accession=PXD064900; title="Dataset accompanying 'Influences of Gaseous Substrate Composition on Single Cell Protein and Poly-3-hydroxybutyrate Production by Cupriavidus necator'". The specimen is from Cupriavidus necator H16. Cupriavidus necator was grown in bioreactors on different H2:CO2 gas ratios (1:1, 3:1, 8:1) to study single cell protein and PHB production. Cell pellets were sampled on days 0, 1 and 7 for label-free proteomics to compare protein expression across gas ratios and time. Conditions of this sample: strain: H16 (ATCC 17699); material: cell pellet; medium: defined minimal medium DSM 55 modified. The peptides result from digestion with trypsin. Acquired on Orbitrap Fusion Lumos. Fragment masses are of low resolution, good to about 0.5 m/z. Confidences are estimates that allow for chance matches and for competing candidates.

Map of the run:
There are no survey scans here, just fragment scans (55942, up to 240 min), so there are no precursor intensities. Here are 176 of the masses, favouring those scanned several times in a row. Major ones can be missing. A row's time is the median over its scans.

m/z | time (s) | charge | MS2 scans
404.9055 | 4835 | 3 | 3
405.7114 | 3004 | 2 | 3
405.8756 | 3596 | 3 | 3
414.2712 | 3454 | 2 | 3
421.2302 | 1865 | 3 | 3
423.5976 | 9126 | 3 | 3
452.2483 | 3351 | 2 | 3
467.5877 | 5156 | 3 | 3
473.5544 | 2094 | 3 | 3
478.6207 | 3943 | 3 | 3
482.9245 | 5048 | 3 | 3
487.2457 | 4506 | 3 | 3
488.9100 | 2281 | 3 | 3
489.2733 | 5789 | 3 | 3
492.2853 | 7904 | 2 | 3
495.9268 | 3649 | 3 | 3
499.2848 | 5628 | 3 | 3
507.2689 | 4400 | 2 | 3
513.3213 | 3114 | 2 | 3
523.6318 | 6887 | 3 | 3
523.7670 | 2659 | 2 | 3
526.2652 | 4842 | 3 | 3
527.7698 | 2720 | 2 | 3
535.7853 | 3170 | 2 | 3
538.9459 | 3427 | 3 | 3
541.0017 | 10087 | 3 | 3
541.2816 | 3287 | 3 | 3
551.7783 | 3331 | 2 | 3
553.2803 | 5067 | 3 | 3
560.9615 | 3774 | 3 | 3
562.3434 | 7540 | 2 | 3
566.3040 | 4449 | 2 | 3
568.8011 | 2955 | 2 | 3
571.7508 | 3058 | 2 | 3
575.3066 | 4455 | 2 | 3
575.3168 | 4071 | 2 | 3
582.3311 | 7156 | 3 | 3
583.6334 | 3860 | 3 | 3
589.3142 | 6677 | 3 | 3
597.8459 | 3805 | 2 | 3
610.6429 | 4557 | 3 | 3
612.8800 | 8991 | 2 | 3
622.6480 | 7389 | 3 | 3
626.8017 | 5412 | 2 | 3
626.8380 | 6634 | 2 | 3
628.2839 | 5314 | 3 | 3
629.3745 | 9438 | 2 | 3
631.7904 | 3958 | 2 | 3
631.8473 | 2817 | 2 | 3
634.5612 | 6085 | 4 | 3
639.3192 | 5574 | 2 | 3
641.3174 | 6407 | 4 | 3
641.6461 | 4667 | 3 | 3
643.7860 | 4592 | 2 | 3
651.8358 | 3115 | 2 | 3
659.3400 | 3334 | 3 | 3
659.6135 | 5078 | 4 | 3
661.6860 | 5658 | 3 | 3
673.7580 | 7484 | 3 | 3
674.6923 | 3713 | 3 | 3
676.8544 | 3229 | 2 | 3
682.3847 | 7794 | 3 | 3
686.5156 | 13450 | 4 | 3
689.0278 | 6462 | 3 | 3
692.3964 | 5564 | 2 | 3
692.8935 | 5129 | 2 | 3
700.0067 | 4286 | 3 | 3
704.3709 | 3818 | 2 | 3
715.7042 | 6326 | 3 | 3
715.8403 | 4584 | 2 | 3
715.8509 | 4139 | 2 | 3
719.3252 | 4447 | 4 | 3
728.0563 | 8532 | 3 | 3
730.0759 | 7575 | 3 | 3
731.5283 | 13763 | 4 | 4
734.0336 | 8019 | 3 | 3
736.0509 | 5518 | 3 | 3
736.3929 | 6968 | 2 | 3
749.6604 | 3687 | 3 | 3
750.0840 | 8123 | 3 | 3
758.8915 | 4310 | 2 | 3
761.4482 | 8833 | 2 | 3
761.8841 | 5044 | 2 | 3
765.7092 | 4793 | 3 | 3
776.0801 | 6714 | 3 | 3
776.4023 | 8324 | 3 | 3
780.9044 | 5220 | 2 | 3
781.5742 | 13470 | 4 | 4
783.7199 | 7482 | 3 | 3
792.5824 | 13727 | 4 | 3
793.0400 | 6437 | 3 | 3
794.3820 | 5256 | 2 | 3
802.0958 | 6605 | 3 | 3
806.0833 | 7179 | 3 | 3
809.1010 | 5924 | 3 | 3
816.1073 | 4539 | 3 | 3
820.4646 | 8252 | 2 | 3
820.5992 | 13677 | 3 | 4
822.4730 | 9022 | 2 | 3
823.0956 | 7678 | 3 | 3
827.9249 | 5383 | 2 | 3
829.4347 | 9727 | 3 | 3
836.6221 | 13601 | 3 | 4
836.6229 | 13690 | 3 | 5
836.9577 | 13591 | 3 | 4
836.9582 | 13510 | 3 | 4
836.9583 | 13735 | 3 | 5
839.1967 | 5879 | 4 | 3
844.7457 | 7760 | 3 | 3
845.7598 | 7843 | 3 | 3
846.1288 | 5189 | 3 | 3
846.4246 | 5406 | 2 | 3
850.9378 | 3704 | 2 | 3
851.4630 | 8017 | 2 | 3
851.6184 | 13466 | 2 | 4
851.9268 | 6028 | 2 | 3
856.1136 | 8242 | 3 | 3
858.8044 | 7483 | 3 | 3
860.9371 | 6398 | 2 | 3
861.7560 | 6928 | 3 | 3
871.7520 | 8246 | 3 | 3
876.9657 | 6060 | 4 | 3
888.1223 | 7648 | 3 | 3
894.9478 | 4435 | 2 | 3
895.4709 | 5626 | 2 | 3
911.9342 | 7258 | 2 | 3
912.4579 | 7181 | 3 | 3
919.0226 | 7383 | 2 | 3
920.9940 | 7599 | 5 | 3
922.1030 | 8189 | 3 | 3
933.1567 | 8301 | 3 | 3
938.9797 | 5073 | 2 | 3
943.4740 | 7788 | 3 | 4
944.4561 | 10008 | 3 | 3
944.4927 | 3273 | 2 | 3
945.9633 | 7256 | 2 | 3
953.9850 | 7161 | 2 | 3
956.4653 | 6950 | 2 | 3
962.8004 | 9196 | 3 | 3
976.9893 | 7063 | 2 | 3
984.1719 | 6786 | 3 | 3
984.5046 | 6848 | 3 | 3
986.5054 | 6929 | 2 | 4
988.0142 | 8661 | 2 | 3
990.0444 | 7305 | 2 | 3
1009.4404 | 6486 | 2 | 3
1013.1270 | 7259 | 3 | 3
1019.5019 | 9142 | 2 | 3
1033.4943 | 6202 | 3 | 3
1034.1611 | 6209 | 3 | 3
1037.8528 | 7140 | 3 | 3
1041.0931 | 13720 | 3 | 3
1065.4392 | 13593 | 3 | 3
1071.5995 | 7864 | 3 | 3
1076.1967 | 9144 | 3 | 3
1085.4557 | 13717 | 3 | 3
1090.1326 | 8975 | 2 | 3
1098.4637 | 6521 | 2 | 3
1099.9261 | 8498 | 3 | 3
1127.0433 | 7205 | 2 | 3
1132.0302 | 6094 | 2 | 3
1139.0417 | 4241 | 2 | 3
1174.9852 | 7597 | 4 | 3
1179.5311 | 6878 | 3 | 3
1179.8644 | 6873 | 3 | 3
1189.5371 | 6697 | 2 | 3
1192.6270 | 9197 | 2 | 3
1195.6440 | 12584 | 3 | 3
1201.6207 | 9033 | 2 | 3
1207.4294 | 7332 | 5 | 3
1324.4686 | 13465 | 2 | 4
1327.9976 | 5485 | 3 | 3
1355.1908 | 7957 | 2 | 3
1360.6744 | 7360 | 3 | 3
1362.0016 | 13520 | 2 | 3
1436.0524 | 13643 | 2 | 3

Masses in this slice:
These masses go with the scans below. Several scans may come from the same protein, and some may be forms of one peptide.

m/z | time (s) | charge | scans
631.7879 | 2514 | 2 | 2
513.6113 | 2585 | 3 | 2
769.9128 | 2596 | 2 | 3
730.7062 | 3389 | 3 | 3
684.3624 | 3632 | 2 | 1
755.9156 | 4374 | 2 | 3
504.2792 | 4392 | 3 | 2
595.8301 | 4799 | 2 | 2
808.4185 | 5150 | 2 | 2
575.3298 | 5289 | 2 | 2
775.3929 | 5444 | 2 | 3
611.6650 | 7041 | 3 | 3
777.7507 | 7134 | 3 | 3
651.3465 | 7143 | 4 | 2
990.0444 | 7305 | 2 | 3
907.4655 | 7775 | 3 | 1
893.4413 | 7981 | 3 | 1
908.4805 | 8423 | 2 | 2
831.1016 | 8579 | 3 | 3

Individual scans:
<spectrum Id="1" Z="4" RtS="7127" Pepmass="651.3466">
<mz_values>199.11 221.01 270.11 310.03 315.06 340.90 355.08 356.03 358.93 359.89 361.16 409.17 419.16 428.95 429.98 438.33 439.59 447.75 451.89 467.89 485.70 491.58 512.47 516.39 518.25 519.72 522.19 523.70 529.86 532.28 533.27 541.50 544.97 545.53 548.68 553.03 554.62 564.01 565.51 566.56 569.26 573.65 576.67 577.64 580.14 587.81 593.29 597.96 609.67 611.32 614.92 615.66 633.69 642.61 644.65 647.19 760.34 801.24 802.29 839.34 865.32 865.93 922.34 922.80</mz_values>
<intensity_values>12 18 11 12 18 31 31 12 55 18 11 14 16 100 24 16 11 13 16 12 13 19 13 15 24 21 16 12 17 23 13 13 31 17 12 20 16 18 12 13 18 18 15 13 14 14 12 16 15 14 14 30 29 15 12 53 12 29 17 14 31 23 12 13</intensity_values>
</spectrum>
Fragment ions:
760.34 → y(7)
615.66 → b(11)(2+)
865.32 → b(15)(2+)
611.32 → b(5)-H2O
419.16 → y(4) or b(3)
532.28 → y(5) or b(4)
Peptide call: DRFLPVGPLHPENEQLIDISGQK
Posterior probability: 90%
Source protein: Nitrous-oxide reductase (nosZ, Q59105)

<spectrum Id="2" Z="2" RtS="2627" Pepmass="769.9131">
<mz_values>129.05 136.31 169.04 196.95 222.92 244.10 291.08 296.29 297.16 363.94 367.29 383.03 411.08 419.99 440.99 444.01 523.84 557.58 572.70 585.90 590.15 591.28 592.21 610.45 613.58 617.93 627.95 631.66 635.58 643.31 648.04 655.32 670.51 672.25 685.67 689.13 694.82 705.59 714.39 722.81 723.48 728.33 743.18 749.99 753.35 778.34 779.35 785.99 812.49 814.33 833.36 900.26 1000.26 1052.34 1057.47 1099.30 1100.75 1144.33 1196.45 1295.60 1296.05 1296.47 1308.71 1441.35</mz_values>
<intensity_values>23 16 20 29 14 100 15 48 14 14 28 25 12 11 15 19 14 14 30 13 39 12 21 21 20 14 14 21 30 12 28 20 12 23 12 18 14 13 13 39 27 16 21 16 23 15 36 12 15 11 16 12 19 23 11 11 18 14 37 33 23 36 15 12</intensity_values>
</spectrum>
Fragment ions:
244.10 → y(2)
672.25 → y(6)
743.18 → y(7)
1144.33 → y(11)
572.70 → y(11)(2+)
196.95 → b(2)
296.29 → b(3)
1052.34 → b(11)
1295.60 → b(13)
129.05 → y(1)-H2O
655.32 → y(6)-NH3
778.34 → b(8)-H2O
779.35 → b(8)-NH3
169.04 → a(2)
367.29 → a(4)
Peptide call: VPVVDGTQAANKDPK
Posterior probability: 99%
Source protein: Nitrous-oxide reductase (nosZ, Q59105)

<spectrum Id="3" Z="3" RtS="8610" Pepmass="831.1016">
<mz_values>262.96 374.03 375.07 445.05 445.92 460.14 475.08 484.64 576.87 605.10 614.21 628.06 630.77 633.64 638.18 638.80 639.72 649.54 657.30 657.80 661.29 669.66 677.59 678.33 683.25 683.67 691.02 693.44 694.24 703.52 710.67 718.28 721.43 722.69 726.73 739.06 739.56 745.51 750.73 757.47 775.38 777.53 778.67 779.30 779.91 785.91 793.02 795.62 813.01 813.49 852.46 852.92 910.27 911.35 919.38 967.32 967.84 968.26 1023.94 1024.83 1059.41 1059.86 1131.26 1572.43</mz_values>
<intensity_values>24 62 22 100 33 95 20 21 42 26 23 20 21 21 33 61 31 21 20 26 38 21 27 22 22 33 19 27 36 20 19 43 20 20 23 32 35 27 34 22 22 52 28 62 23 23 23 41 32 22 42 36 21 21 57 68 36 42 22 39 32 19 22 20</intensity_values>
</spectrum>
Fragment ions:
694.24 → y(6)
919.38 → y(8)
638.80 → y(11)(2+)
779.30 → y(14)(2+)
852.46 → y(15)(2+)
910.27 → y(16)(2+)
967.32 → y(17)(2+)
1023.94 → y(18)(2+)
683.25 → y(18)(3+)
1059.41 → y(19)(2+)
374.03 → b(3)
445.05 → b(4)
691.02 → b(19)(3+)
460.14 → y(4)-H2O or y(8)(2+)
375.07 → b(3)+i
445.92 → b(4)+i
Peptide call: (pyro)-QVYALDDFPLAIKDPKESGVFR
Posterior probability: 90%
Source protein: Nitrous-oxide reductase (nosZ, Q59105)

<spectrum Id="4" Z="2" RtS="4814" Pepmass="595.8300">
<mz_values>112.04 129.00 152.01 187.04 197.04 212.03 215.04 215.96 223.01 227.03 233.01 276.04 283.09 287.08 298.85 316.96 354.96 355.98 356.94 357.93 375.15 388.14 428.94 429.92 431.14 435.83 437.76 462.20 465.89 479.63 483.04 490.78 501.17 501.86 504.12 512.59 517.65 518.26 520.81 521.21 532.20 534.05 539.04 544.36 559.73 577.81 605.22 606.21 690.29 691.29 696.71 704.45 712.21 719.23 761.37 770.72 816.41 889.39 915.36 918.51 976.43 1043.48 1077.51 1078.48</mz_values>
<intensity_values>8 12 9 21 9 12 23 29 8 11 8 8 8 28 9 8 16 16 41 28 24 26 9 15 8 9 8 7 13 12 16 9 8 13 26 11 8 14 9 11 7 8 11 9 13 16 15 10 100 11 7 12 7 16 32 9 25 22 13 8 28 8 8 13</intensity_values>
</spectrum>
Fragment ions:
375.15 → y(3)
690.29 → y(6)
761.37 → y(7)
889.39 → y(8)
976.43 → y(9)
1077.51 → y(10)
215.04 → b(2)
501.17 → b(5)
816.41 → b(8)
197.04 → b(2)-H2O
187.04 → a(2)
691.29 → y(6)+i
Peptide call: ITSQAPAFSLR
Posterior probability: 99%
Source protein: Nitrous-oxide reductase (nosZ, Q59105)

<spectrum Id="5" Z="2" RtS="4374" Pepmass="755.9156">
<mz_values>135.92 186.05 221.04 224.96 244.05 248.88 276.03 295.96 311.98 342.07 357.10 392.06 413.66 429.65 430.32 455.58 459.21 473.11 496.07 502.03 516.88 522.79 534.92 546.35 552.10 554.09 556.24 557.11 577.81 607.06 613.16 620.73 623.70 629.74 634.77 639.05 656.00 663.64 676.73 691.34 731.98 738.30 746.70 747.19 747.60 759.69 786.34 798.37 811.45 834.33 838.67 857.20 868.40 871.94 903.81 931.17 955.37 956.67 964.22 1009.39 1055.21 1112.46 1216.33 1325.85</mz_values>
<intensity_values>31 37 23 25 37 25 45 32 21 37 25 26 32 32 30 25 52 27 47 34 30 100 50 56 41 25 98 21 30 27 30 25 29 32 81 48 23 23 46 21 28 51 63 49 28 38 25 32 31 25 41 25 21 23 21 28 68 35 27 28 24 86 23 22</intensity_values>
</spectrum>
Fragment ions:
244.05 → y(2)
459.21 → y(5)
556.24 → y(6)
811.45 → y(8)
1112.46 → y(11)
634.77 → y(13)(2+)
691.34 → y(14)(2+)
613.16 → b(6)
955.37 → b(9)
224.96 → b(2)-H2O
496.07 → b(5)-H2O
746.70 → p-H2O(2+)
557.11 → y(6)+i
Peptide call: ELGVDVSRVPGTGPK
Posterior probability: 99%
Source protein: Dihydrolipoyllysine-residue acetyltransferase component of pyruvate dehydrogenase complex (pdhB, Q59098)

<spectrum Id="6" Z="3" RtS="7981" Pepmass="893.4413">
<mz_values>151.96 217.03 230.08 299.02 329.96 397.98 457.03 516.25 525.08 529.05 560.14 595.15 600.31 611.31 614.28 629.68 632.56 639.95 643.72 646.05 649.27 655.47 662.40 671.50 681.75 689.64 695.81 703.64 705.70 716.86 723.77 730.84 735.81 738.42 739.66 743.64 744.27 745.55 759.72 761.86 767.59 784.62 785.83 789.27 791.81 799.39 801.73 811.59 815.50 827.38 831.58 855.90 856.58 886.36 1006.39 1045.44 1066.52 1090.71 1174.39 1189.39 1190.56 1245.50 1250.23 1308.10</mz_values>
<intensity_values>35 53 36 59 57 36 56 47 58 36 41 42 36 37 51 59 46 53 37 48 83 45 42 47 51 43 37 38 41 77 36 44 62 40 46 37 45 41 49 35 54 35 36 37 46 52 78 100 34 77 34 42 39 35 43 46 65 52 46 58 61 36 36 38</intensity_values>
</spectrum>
Fragment ions:
649.27 → y(5)
801.73 → y(14)(2+)
230.08 → b(2)
1006.39 → b(9)
1245.50 → b(12)
745.55 → b(14)(2+)
1189.39 → y(10) or y(21)(2+)
Peptide call: TQAIEFSDNAPAPFPVSQEFQNIK
Posterior probability: 90%
Source protein: CpaF family protein (cpaF2, Q0K4T6)

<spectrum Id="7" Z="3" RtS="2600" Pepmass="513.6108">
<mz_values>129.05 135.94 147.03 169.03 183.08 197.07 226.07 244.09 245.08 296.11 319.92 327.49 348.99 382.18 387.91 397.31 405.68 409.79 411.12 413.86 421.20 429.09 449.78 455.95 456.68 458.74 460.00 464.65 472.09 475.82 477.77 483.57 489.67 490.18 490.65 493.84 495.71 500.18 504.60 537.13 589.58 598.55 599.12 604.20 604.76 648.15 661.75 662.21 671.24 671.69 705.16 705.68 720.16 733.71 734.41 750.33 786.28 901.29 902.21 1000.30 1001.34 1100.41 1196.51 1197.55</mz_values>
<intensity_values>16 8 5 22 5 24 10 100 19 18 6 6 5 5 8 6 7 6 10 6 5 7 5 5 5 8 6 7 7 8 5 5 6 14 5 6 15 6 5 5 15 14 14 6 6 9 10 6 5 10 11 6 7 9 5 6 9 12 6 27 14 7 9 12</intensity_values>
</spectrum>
The same neutral mass as scan 2, at another charge and at about the same time. Shared peaks include scan 2's b(2), b(3) and y(2).
Fragment ions:
147.03 → y(1)
244.09 → y(2)
671.69 → y(13)(2+)
197.07 → b(2)
296.11 → b(3)
648.15 → b(13)(2+)
129.05 → y(1)-H2O
226.07 → y(2)-H2O
169.03 → a(2)
Peptide call: VPVVDGTQAANKDPK
Posterior probability: 90%
Source protein: Nitrous-oxide reductase (nosZ, Q59105)

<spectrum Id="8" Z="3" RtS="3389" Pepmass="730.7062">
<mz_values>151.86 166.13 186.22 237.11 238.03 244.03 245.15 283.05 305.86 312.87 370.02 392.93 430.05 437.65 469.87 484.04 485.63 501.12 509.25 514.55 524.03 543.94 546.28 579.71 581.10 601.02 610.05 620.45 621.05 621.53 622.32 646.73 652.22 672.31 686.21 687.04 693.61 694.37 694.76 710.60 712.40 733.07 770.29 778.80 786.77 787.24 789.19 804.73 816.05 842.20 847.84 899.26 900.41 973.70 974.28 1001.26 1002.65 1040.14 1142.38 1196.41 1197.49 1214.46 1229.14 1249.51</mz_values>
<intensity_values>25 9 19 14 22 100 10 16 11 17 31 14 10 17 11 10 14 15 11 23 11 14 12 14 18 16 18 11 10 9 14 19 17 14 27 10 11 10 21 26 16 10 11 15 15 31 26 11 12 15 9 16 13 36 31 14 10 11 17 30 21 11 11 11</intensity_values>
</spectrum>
Fragment ions:
244.03 → y(2)
672.31 → y(6)
622.32 → y(12)(2+)
770.29 → y(15)(2+)
652.22 → b(6)
581.10 → b(11)(2+)
610.05 → b(12)(2+)
973.70 → b(19)(2+)
237.11 → a(2)
524.03 → b(5) or b(10)(2+)
Peptide call: TYGDSKVPVVDGTQAANKDPK
Posterior probability: 90%
Source protein: Nitrous-oxide reductase (nosZ, Q59105)

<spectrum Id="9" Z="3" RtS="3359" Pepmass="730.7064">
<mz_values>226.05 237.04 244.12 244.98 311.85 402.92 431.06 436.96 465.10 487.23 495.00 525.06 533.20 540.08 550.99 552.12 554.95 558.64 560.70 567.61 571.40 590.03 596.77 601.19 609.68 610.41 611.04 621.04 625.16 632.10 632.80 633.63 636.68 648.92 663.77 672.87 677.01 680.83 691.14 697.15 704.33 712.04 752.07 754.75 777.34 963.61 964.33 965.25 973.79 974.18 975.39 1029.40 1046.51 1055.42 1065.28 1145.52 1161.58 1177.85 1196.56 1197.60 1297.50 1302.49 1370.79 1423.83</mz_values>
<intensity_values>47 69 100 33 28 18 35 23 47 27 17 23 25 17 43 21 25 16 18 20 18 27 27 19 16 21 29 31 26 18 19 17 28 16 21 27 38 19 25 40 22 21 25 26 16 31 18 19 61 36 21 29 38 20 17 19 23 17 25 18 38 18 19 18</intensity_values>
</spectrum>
Same precursor as scan 8. The peaks in common include that scan's b(12)(2+), b(19)(2+) and y(2).
Fragment ions:
244.12 → y(2)
487.23 → y(4)
1029.40 → y(10)
963.61 → y(19)(2+)
697.15 → y(20)(3+)
1046.51 → b(10)
1161.58 → b(11)
609.68 → b(12)(2+)
973.79 → b(19)(2+)
226.05 → y(2)-H2O
237.04 → a(2)
Peptide call: TYGDSKVPVVDGTQAANKDPK
Posterior probability: 90%
Source protein: Nitrous-oxide reductase (nosZ, Q59105)

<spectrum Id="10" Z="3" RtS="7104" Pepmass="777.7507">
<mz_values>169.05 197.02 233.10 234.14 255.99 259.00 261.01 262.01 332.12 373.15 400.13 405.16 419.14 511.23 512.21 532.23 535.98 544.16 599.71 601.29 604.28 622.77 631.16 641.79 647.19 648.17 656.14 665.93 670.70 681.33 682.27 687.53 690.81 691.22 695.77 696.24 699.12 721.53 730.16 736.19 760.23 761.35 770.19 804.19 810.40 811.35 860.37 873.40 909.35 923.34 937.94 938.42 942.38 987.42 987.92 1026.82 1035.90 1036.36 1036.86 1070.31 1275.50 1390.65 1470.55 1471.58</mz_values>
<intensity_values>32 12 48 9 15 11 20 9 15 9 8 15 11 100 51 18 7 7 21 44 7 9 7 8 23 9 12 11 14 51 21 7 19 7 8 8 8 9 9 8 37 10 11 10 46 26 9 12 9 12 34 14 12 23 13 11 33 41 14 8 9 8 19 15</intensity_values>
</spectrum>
Fragment ions:
332.12 → y(3)
419.14 → y(4)
532.23 → y(5)
647.19 → y(6)
760.23 → y(7)
873.40 → y(8)
622.77 → y(11)(2+)
687.53 → y(12)(2+)
1470.55 → y(13)
736.19 → y(13)(2+)
804.19 → y(14)(2+)
909.35 → y(16)(2+)
937.94 → y(17)(2+)
987.42 → y(18)(2+)
1036.36 → y(19)(2+)
691.22 → y(19)(3+)
261.01 → b(2)
544.16 → b(10)(2+)
601.29 → b(11)(2+)
665.93 → b(12)(2+)
730.16 → b(13)(2+)
233.10 → a(2)
696.24 → a(7)
648.17 → y(6)+i
761.35 → y(7)+i
1471.58 → y(13)+i
Peptide call: FLPVGPLHPENEQLIDISGQK
Posterior probability: 99%
Source protein: Nitrous-oxide reductase (nosZ, Q59105)

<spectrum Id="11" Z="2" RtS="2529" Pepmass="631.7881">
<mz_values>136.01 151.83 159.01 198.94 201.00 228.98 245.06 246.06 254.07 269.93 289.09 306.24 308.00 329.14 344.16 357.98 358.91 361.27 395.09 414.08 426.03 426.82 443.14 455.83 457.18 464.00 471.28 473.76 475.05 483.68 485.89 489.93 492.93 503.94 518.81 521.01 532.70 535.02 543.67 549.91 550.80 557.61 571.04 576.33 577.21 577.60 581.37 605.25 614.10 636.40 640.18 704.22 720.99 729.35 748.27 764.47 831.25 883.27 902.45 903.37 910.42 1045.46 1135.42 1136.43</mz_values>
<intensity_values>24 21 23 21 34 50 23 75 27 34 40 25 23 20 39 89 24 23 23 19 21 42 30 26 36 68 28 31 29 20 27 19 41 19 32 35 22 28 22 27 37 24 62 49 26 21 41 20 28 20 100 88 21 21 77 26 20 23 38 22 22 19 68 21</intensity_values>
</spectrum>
Fragment ions:
246.06 → y(2)
704.22 → y(6)
228.98 → b(2)
357.98 → b(3)
443.14 → y(4)-NH3
201.00 → a(2)
358.91 → b(3)+i
Peptide call: LDESNPM(ox)VDAR
Posterior probability: 98%
Source protein: CpaF family protein (cpaF2, Q0K4T6)

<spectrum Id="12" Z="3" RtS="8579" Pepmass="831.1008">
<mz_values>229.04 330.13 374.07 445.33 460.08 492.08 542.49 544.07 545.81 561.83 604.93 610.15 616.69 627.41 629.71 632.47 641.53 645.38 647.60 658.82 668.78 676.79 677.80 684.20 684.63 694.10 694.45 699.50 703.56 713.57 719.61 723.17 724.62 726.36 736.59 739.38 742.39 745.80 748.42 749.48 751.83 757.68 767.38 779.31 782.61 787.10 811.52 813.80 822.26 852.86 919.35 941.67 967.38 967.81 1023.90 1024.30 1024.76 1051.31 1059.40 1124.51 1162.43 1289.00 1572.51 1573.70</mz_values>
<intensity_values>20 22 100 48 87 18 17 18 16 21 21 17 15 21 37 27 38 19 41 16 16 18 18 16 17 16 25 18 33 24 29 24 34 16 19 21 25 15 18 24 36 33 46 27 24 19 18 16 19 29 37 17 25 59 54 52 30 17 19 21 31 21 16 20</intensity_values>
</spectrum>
The same precursor as scan 3. The peaks in common include that scan's b(4), y(6), y(8), y(14)(2+), y(15)(2+), y(17)(2+), y(18)(2+) and y(19)(2+).
Fragment ions:
694.45 → y(6)
822.26 → y(7)
919.35 → y(8)
1162.43 → y(10)
779.31 → y(14)(2+)
852.86 → y(15)(2+)
967.81 → y(17)(2+)
1023.90 → y(18)(2+)
1059.40 → y(19)(2+)
374.07 → b(3)
445.33 → b(4)
1572.51 → b(14)
787.10 → b(14)(2+)
460.08 → y(4)-H2O or y(8)(2+)
645.38 → y(17)(3+) or a(6)
Peptide call: (pyro)-QVYALDDFPLAIKDPKESGVFR
Posterior probability: 90%
Source protein: Nitrous-oxide reductase (nosZ, Q59105)

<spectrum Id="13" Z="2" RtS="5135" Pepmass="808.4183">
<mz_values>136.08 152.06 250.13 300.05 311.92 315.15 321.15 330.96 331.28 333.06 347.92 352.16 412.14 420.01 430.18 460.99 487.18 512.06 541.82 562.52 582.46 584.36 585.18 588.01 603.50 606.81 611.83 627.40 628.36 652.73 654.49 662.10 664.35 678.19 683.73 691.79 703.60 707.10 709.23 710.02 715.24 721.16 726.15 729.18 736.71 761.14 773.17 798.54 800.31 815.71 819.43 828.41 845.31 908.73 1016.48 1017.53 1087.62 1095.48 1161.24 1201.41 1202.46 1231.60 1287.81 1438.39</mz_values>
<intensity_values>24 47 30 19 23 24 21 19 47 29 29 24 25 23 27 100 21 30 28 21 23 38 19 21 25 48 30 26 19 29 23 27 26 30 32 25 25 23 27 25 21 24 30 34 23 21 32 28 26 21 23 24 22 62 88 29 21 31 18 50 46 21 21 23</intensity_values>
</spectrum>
Fragment ions:
487.18 → y(4)
729.18 → y(6)
800.31 → y(7)
1016.48 → y(9)
1087.62 → y(10)
1201.41 → y(11)
512.06 → b(5)-NH3
1017.53 → y(9)+i
1202.46 → y(11)+i
Peptide call: LATENATDAEIAQLR
Posterior probability: 90%
Source protein: GntR family transcriptional regulator (H16_B1718, Q0K0H1)

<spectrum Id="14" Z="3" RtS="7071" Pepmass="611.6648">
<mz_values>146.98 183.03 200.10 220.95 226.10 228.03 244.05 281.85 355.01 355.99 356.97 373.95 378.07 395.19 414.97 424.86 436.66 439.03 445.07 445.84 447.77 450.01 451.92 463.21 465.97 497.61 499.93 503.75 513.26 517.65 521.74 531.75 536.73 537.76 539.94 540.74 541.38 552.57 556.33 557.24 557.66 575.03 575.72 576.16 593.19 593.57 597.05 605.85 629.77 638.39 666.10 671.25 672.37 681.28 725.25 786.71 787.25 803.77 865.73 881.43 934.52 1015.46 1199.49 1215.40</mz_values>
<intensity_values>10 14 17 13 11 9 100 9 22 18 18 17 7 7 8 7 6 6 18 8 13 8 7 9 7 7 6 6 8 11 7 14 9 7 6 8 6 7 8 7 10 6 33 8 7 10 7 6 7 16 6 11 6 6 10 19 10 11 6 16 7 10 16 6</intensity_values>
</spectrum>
Fragment ions:
146.98 → y(1)
244.05 → y(2)
671.25 → y(6)
881.43 → y(8)
629.77 → y(11)(2+)
803.77 → y(14)(2+)
228.03 → b(2)
226.10 → y(2)-H2O
445.07 → b(4)-NH3
787.25 → b(7)-H2O
200.10 → a(2)
672.37 → y(6)+i
Peptide call: QVYALDDFPLAIKDPK
Posterior probability: 90%
Source protein: Nitrous-oxide reductase (nosZ, Q59105)

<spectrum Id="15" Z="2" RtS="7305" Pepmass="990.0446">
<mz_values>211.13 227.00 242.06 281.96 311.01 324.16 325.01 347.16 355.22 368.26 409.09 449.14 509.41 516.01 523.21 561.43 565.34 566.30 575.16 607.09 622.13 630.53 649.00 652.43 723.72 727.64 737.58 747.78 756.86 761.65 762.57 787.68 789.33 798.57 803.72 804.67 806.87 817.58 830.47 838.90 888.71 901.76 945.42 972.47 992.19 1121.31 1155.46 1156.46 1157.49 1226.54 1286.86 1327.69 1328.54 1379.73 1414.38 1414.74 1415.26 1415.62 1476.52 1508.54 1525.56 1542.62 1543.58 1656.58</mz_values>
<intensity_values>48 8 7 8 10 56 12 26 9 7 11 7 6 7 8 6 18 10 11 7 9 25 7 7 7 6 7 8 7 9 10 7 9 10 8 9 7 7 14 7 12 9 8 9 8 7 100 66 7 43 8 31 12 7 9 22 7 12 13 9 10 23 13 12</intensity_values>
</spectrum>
Fragment ions:
347.16 → y(3)
575.16 → y(5)
945.42 → y(9)
1155.46 → y(11)
1226.54 → y(12)
1327.69 → y(13)
1414.74 → y(14)
1542.62 → y(15)
211.13 → b(2)
324.16 → b(3)
565.34 → b(5)
652.43 → b(6)
1525.56 → y(15)-NH3
409.09 → a(4)
1156.46 → y(11)+i
1328.54 → y(13)+i
1543.58 → y(15)+i
Peptide call: PLILQSTAPLSPADLDTAR
Posterior probability: 99%
Source protein: Phosphoserine phosphatase (serB1, Q0KBN4)

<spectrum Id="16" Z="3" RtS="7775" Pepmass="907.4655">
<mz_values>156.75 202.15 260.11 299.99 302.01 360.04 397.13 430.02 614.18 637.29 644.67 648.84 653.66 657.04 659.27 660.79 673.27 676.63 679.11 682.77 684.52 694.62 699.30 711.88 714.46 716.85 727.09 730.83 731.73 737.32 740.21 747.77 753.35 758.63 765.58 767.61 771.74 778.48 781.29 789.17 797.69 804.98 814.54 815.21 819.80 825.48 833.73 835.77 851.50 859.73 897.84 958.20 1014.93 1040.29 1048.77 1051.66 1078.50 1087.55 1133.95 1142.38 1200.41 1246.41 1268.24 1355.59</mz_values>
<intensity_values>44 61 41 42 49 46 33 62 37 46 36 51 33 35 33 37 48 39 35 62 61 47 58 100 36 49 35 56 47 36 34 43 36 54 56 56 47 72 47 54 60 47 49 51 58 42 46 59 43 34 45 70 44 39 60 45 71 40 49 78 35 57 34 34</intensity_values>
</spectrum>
Fragment ions:
753.35 → y(6)
711.88 → y(15)(2+)
747.77 → y(16)(2+)
Peptide call: GVM(ox)SGQAAAPAQAAAAGAGGGELGLLPWPK
Posterior probability: 60%
Source protein: Dihydrolipoyllysine-residue acetyltransferase component of pyruvate dehydrogenase complex (pdhB, Q59098), if the peptide is right

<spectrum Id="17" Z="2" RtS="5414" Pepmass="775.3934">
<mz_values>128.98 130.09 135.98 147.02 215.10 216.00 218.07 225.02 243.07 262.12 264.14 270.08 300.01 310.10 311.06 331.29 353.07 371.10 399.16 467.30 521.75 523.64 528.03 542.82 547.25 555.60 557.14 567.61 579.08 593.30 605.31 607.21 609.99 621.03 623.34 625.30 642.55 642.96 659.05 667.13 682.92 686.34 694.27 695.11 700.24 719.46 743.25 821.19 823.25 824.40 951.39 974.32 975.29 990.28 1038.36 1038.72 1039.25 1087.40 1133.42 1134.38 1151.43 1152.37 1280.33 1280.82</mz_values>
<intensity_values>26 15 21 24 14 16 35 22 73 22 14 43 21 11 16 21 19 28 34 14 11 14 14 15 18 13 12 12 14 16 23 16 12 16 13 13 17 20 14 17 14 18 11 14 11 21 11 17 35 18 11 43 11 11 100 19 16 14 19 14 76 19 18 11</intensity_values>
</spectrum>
Fragment ions:
147.02 → y(1)
218.07 → y(2)
331.29 → y(3)
547.25 → y(5)
694.27 → y(6)
823.25 → y(7)
951.39 → y(8)
1038.36 → y(9)
1151.43 → y(10)
270.08 → b(3)
399.16 → b(4)
1133.42 → y(10)-H2O
371.10 → a(4)
128.98 → a(2) or y(1)-H2O
824.40 → y(7)+i
1134.38 → y(10)-H2O+i
1152.37 → y(10)+i
Peptide call: GVLEISQEM(ox)SELAK
Posterior probability: 99%
Source protein: Dihydrolipoyllysine-residue acetyltransferase component of pyruvate dehydrogenase complex (pdhB, Q59098)

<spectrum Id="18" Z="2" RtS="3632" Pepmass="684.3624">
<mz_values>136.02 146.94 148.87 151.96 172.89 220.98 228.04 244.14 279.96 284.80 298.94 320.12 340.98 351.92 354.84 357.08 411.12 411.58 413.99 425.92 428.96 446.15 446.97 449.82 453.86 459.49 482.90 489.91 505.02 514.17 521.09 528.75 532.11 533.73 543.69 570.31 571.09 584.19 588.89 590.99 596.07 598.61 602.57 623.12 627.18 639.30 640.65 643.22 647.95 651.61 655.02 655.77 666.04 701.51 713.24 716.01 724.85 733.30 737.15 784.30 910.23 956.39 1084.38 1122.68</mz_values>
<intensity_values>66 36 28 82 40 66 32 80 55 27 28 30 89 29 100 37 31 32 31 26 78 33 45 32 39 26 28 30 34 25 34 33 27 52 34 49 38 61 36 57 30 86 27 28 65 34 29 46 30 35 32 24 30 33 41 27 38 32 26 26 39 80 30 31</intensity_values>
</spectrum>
Fragment ions:
146.94 → y(1)
244.14 → y(2)
357.08 → y(3)
784.30 → y(7)
956.39 → y(9)
1084.38 → y(10)
640.65 → y(12)(2+)
584.19 → b(6)
910.23 → b(9)
Peptide call: SPVQGDPTQTLPK
Posterior probability: 80%
Source protein: Hemolysin activation/secretion protein (H16_B0178, Q0K4U5), if the peptide is right

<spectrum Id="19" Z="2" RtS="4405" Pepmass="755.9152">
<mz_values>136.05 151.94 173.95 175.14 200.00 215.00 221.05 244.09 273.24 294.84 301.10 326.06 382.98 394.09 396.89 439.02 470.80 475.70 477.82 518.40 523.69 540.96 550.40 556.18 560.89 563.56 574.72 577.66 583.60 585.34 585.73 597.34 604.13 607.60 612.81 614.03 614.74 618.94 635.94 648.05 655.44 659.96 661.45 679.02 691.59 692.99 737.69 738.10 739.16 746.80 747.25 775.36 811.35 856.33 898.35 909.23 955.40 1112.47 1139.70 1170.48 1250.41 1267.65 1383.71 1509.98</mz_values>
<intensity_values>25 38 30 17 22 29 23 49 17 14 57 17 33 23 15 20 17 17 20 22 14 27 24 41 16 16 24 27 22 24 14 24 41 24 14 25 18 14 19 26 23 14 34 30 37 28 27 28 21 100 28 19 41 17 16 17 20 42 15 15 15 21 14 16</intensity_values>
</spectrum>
The same precursor as scan 5. The peaks in common include that scan's b(9), y(2), y(6), y(8), y(11) and y(14)(2+).
Fragment ions:
244.09 → y(2)
301.10 → y(3)
556.18 → y(6)
811.35 → y(8)
898.35 → y(9)
1112.47 → y(11)
691.59 → y(14)(2+)
856.33 → b(8)
955.40 → b(9)
1267.65 → b(13)
215.00 → a(2)
746.80 → p-H2O(2+)
Peptide call: ELGVDVSRVPGTGPK
Posterior probability: 99%
Source protein: Dihydrolipoyllysine-residue acetyltransferase component of pyruvate dehydrogenase complex (pdhB, Q59098)

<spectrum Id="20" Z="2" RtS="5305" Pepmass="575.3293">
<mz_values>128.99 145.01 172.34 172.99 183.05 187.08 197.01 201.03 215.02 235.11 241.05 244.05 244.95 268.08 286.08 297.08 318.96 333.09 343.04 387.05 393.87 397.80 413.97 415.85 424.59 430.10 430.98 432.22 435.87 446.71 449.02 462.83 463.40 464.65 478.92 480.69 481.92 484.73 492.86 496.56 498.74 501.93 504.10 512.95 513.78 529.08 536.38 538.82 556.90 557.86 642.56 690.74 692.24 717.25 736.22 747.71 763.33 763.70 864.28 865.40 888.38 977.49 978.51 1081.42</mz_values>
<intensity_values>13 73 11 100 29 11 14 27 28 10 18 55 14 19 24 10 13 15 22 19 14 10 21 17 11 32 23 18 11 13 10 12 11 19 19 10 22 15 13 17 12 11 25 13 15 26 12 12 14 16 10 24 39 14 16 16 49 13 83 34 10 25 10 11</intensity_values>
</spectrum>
Fragment ions:
244.05 → y(2)
343.04 → y(3)
430.10 → y(4)
529.08 → y(5)
692.24 → y(6)
763.33 → y(7)
864.28 → y(8)
977.49 → y(9)
172.99 → b(2)
286.08 → b(3)
387.05 → b(4)
128.99 → y(1)-H2O
268.08 → b(3)-H2O
888.38 → b(9)-H2O
145.01 → a(2)
865.40 → y(8)+i
978.51 → y(9)+i
Peptide call: TALTAYVSVPK
Posterior probability: 99%
Source protein: Nitrous-oxide reductase (nosZ, Q59105)

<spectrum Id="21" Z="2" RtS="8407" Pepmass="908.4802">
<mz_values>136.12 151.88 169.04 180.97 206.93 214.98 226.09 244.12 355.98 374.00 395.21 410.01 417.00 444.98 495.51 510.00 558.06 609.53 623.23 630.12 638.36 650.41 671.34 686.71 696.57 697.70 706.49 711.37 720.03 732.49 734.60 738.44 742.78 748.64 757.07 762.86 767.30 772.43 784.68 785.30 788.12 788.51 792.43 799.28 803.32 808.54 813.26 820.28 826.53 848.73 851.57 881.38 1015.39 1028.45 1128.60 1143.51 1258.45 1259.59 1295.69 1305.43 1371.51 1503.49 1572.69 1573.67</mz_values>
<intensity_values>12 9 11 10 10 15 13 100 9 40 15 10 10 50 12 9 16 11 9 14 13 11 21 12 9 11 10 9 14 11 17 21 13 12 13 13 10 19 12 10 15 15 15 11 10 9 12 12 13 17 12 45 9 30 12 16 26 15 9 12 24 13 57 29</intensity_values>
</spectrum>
Relative to scan 14, the neutral mass is about 17.03 Da lighter. Shared peaks include scan 14's y(2), y(6), y(8) and y(14)(2+).
Fragment ions:
244.12 → y(2)
671.34 → y(6)
881.38 → y(8)
1028.45 → y(9)
1143.51 → y(10)
1258.45 → y(11)
1371.51 → y(12)
803.32 → y(14)(2+)
374.00 → b(3)
444.98 → b(4)
558.06 → b(5)
788.12 → b(7)
1572.69 → b(14)
226.09 → y(2)-H2O
767.30 → y(7)-NH3
355.98 → b(3)-H2O
1015.39 → b(9)-NH3
417.00 → a(4)
136.12 → imm Y
1259.59 → y(11)+i
1573.67 → b(14)+i
Peptide call: (pyro)-QVYALDDFPLAIKDPK
Posterior probability: 99%
Source protein: Nitrous-oxide reductase (nosZ, Q59105)

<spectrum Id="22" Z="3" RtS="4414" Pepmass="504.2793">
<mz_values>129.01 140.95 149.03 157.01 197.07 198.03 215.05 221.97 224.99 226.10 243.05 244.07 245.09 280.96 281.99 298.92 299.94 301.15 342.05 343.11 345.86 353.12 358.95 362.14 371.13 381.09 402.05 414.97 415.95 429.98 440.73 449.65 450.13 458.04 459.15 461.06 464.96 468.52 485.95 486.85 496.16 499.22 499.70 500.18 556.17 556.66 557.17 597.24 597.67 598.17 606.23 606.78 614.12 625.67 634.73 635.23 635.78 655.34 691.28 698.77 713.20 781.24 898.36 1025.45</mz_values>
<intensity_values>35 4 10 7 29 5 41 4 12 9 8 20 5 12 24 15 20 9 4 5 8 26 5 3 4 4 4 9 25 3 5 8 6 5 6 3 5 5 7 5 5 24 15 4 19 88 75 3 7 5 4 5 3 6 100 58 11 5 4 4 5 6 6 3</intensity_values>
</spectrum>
The same neutral mass as scan 19, at another charge and at about the same time. The peaks in common include scan 19's y(2), y(6), y(9) and y(14)(2+).
Fragment ions:
244.07 → y(2)
402.05 → y(4)
459.15 → y(5)
556.17 → y(6)
655.34 → y(7)
898.36 → y(9)
449.65 → y(9)(2+)
499.22 → y(10)(2+)
556.66 → y(11)(2+)
635.23 → y(13)(2+)
691.28 → y(14)(2+)
243.05 → b(2)
299.94 → b(3)
129.01 → y(1)-H2O
224.99 → b(2)-H2O
281.99 → b(3)-H2O
381.09 → b(4)-H2O
496.16 → b(5)-H2O
215.05 → a(2)
Peptide call: ELGVDVSRVPGTGPK
Posterior probability: 99%
Source protein: Dihydrolipoyllysine-residue acetyltransferase component of pyruvate dehydrogenase complex (pdhB, Q59098)

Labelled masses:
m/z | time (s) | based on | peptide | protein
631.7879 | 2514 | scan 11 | LDESNPM(ox)VDAR | cpaF2
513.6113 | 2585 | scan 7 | VPVVDGTQAANKDPK | nosZ
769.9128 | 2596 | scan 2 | VPVVDGTQAANKDPK | nosZ
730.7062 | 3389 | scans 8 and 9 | TYGDSKVPVVDGTQAANKDPK | nosZ
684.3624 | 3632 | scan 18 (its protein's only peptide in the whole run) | SPVQGDPTQTLPK (uncertain) | Hemolysin activation/secretion protein (Q0K4U5), if the peptide is right (rests on one peptide)
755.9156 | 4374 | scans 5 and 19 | ELGVDVSRVPGTGPK | pdhB
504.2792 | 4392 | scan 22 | ELGVDVSRVPGTGPK | pdhB
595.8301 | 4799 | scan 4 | ITSQAPAFSLR | nosZ
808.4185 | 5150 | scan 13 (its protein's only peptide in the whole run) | LATENATDAEIAQLR | GntR family transcriptional regulator (Q0K0H1) (rests on one peptide)
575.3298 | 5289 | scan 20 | TALTAYVSVPK | nosZ
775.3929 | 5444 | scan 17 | GVLEISQEM(ox)SELAK | pdhB
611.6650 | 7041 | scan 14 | QVYALDDFPLAIKDPK | nosZ
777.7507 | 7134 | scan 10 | FLPVGPLHPENEQLIDISGQK | nosZ
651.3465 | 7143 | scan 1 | DRFLPVGPLHPENEQLIDISGQK | nosZ
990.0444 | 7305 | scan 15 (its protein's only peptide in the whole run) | PLILQSTAPLSPADLDTAR | serB1 (rests on one peptide)
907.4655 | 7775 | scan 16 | GVM(ox)SGQAAAPAQAAAAGAGGGELGLLPWPK (uncertain) | pdhB, if the peptide is right
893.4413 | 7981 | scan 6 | TQAIEFSDNAPAPFPVSQEFQNIK | cpaF2
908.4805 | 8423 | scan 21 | (pyro)-QVYALDDFPLAIKDPK | nosZ
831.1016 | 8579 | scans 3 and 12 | (pyro)-QVYALDDFPLAIKDPKESGVFR | nosZ

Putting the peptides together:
- Scans 1, 2, 3, 4, 7, 8, 9, 10, 12, 14, 20 and 21: 8 peptides of Nitrous-oxide reductase (nosZ, Q59105). These scans cover residues 307-338, 474-496, 524-545 and 554-564 of its 643 residues.
- Scans 5, 17, 19 and 22: 2 peptides of Dihydrolipoyllysine-residue acetyltransferase component of pyruvate dehydrogenase complex (pdhB, Q59098). These scans cover residues 261-275 and 441-454 of its 553 residues. Scan 16 may belong here too.
- Scans 6 and 11: 2 peptides of CpaF family protein (cpaF2, Q0K4T6). These scans cover residues 2-25 and 148-158 of its 438 residues.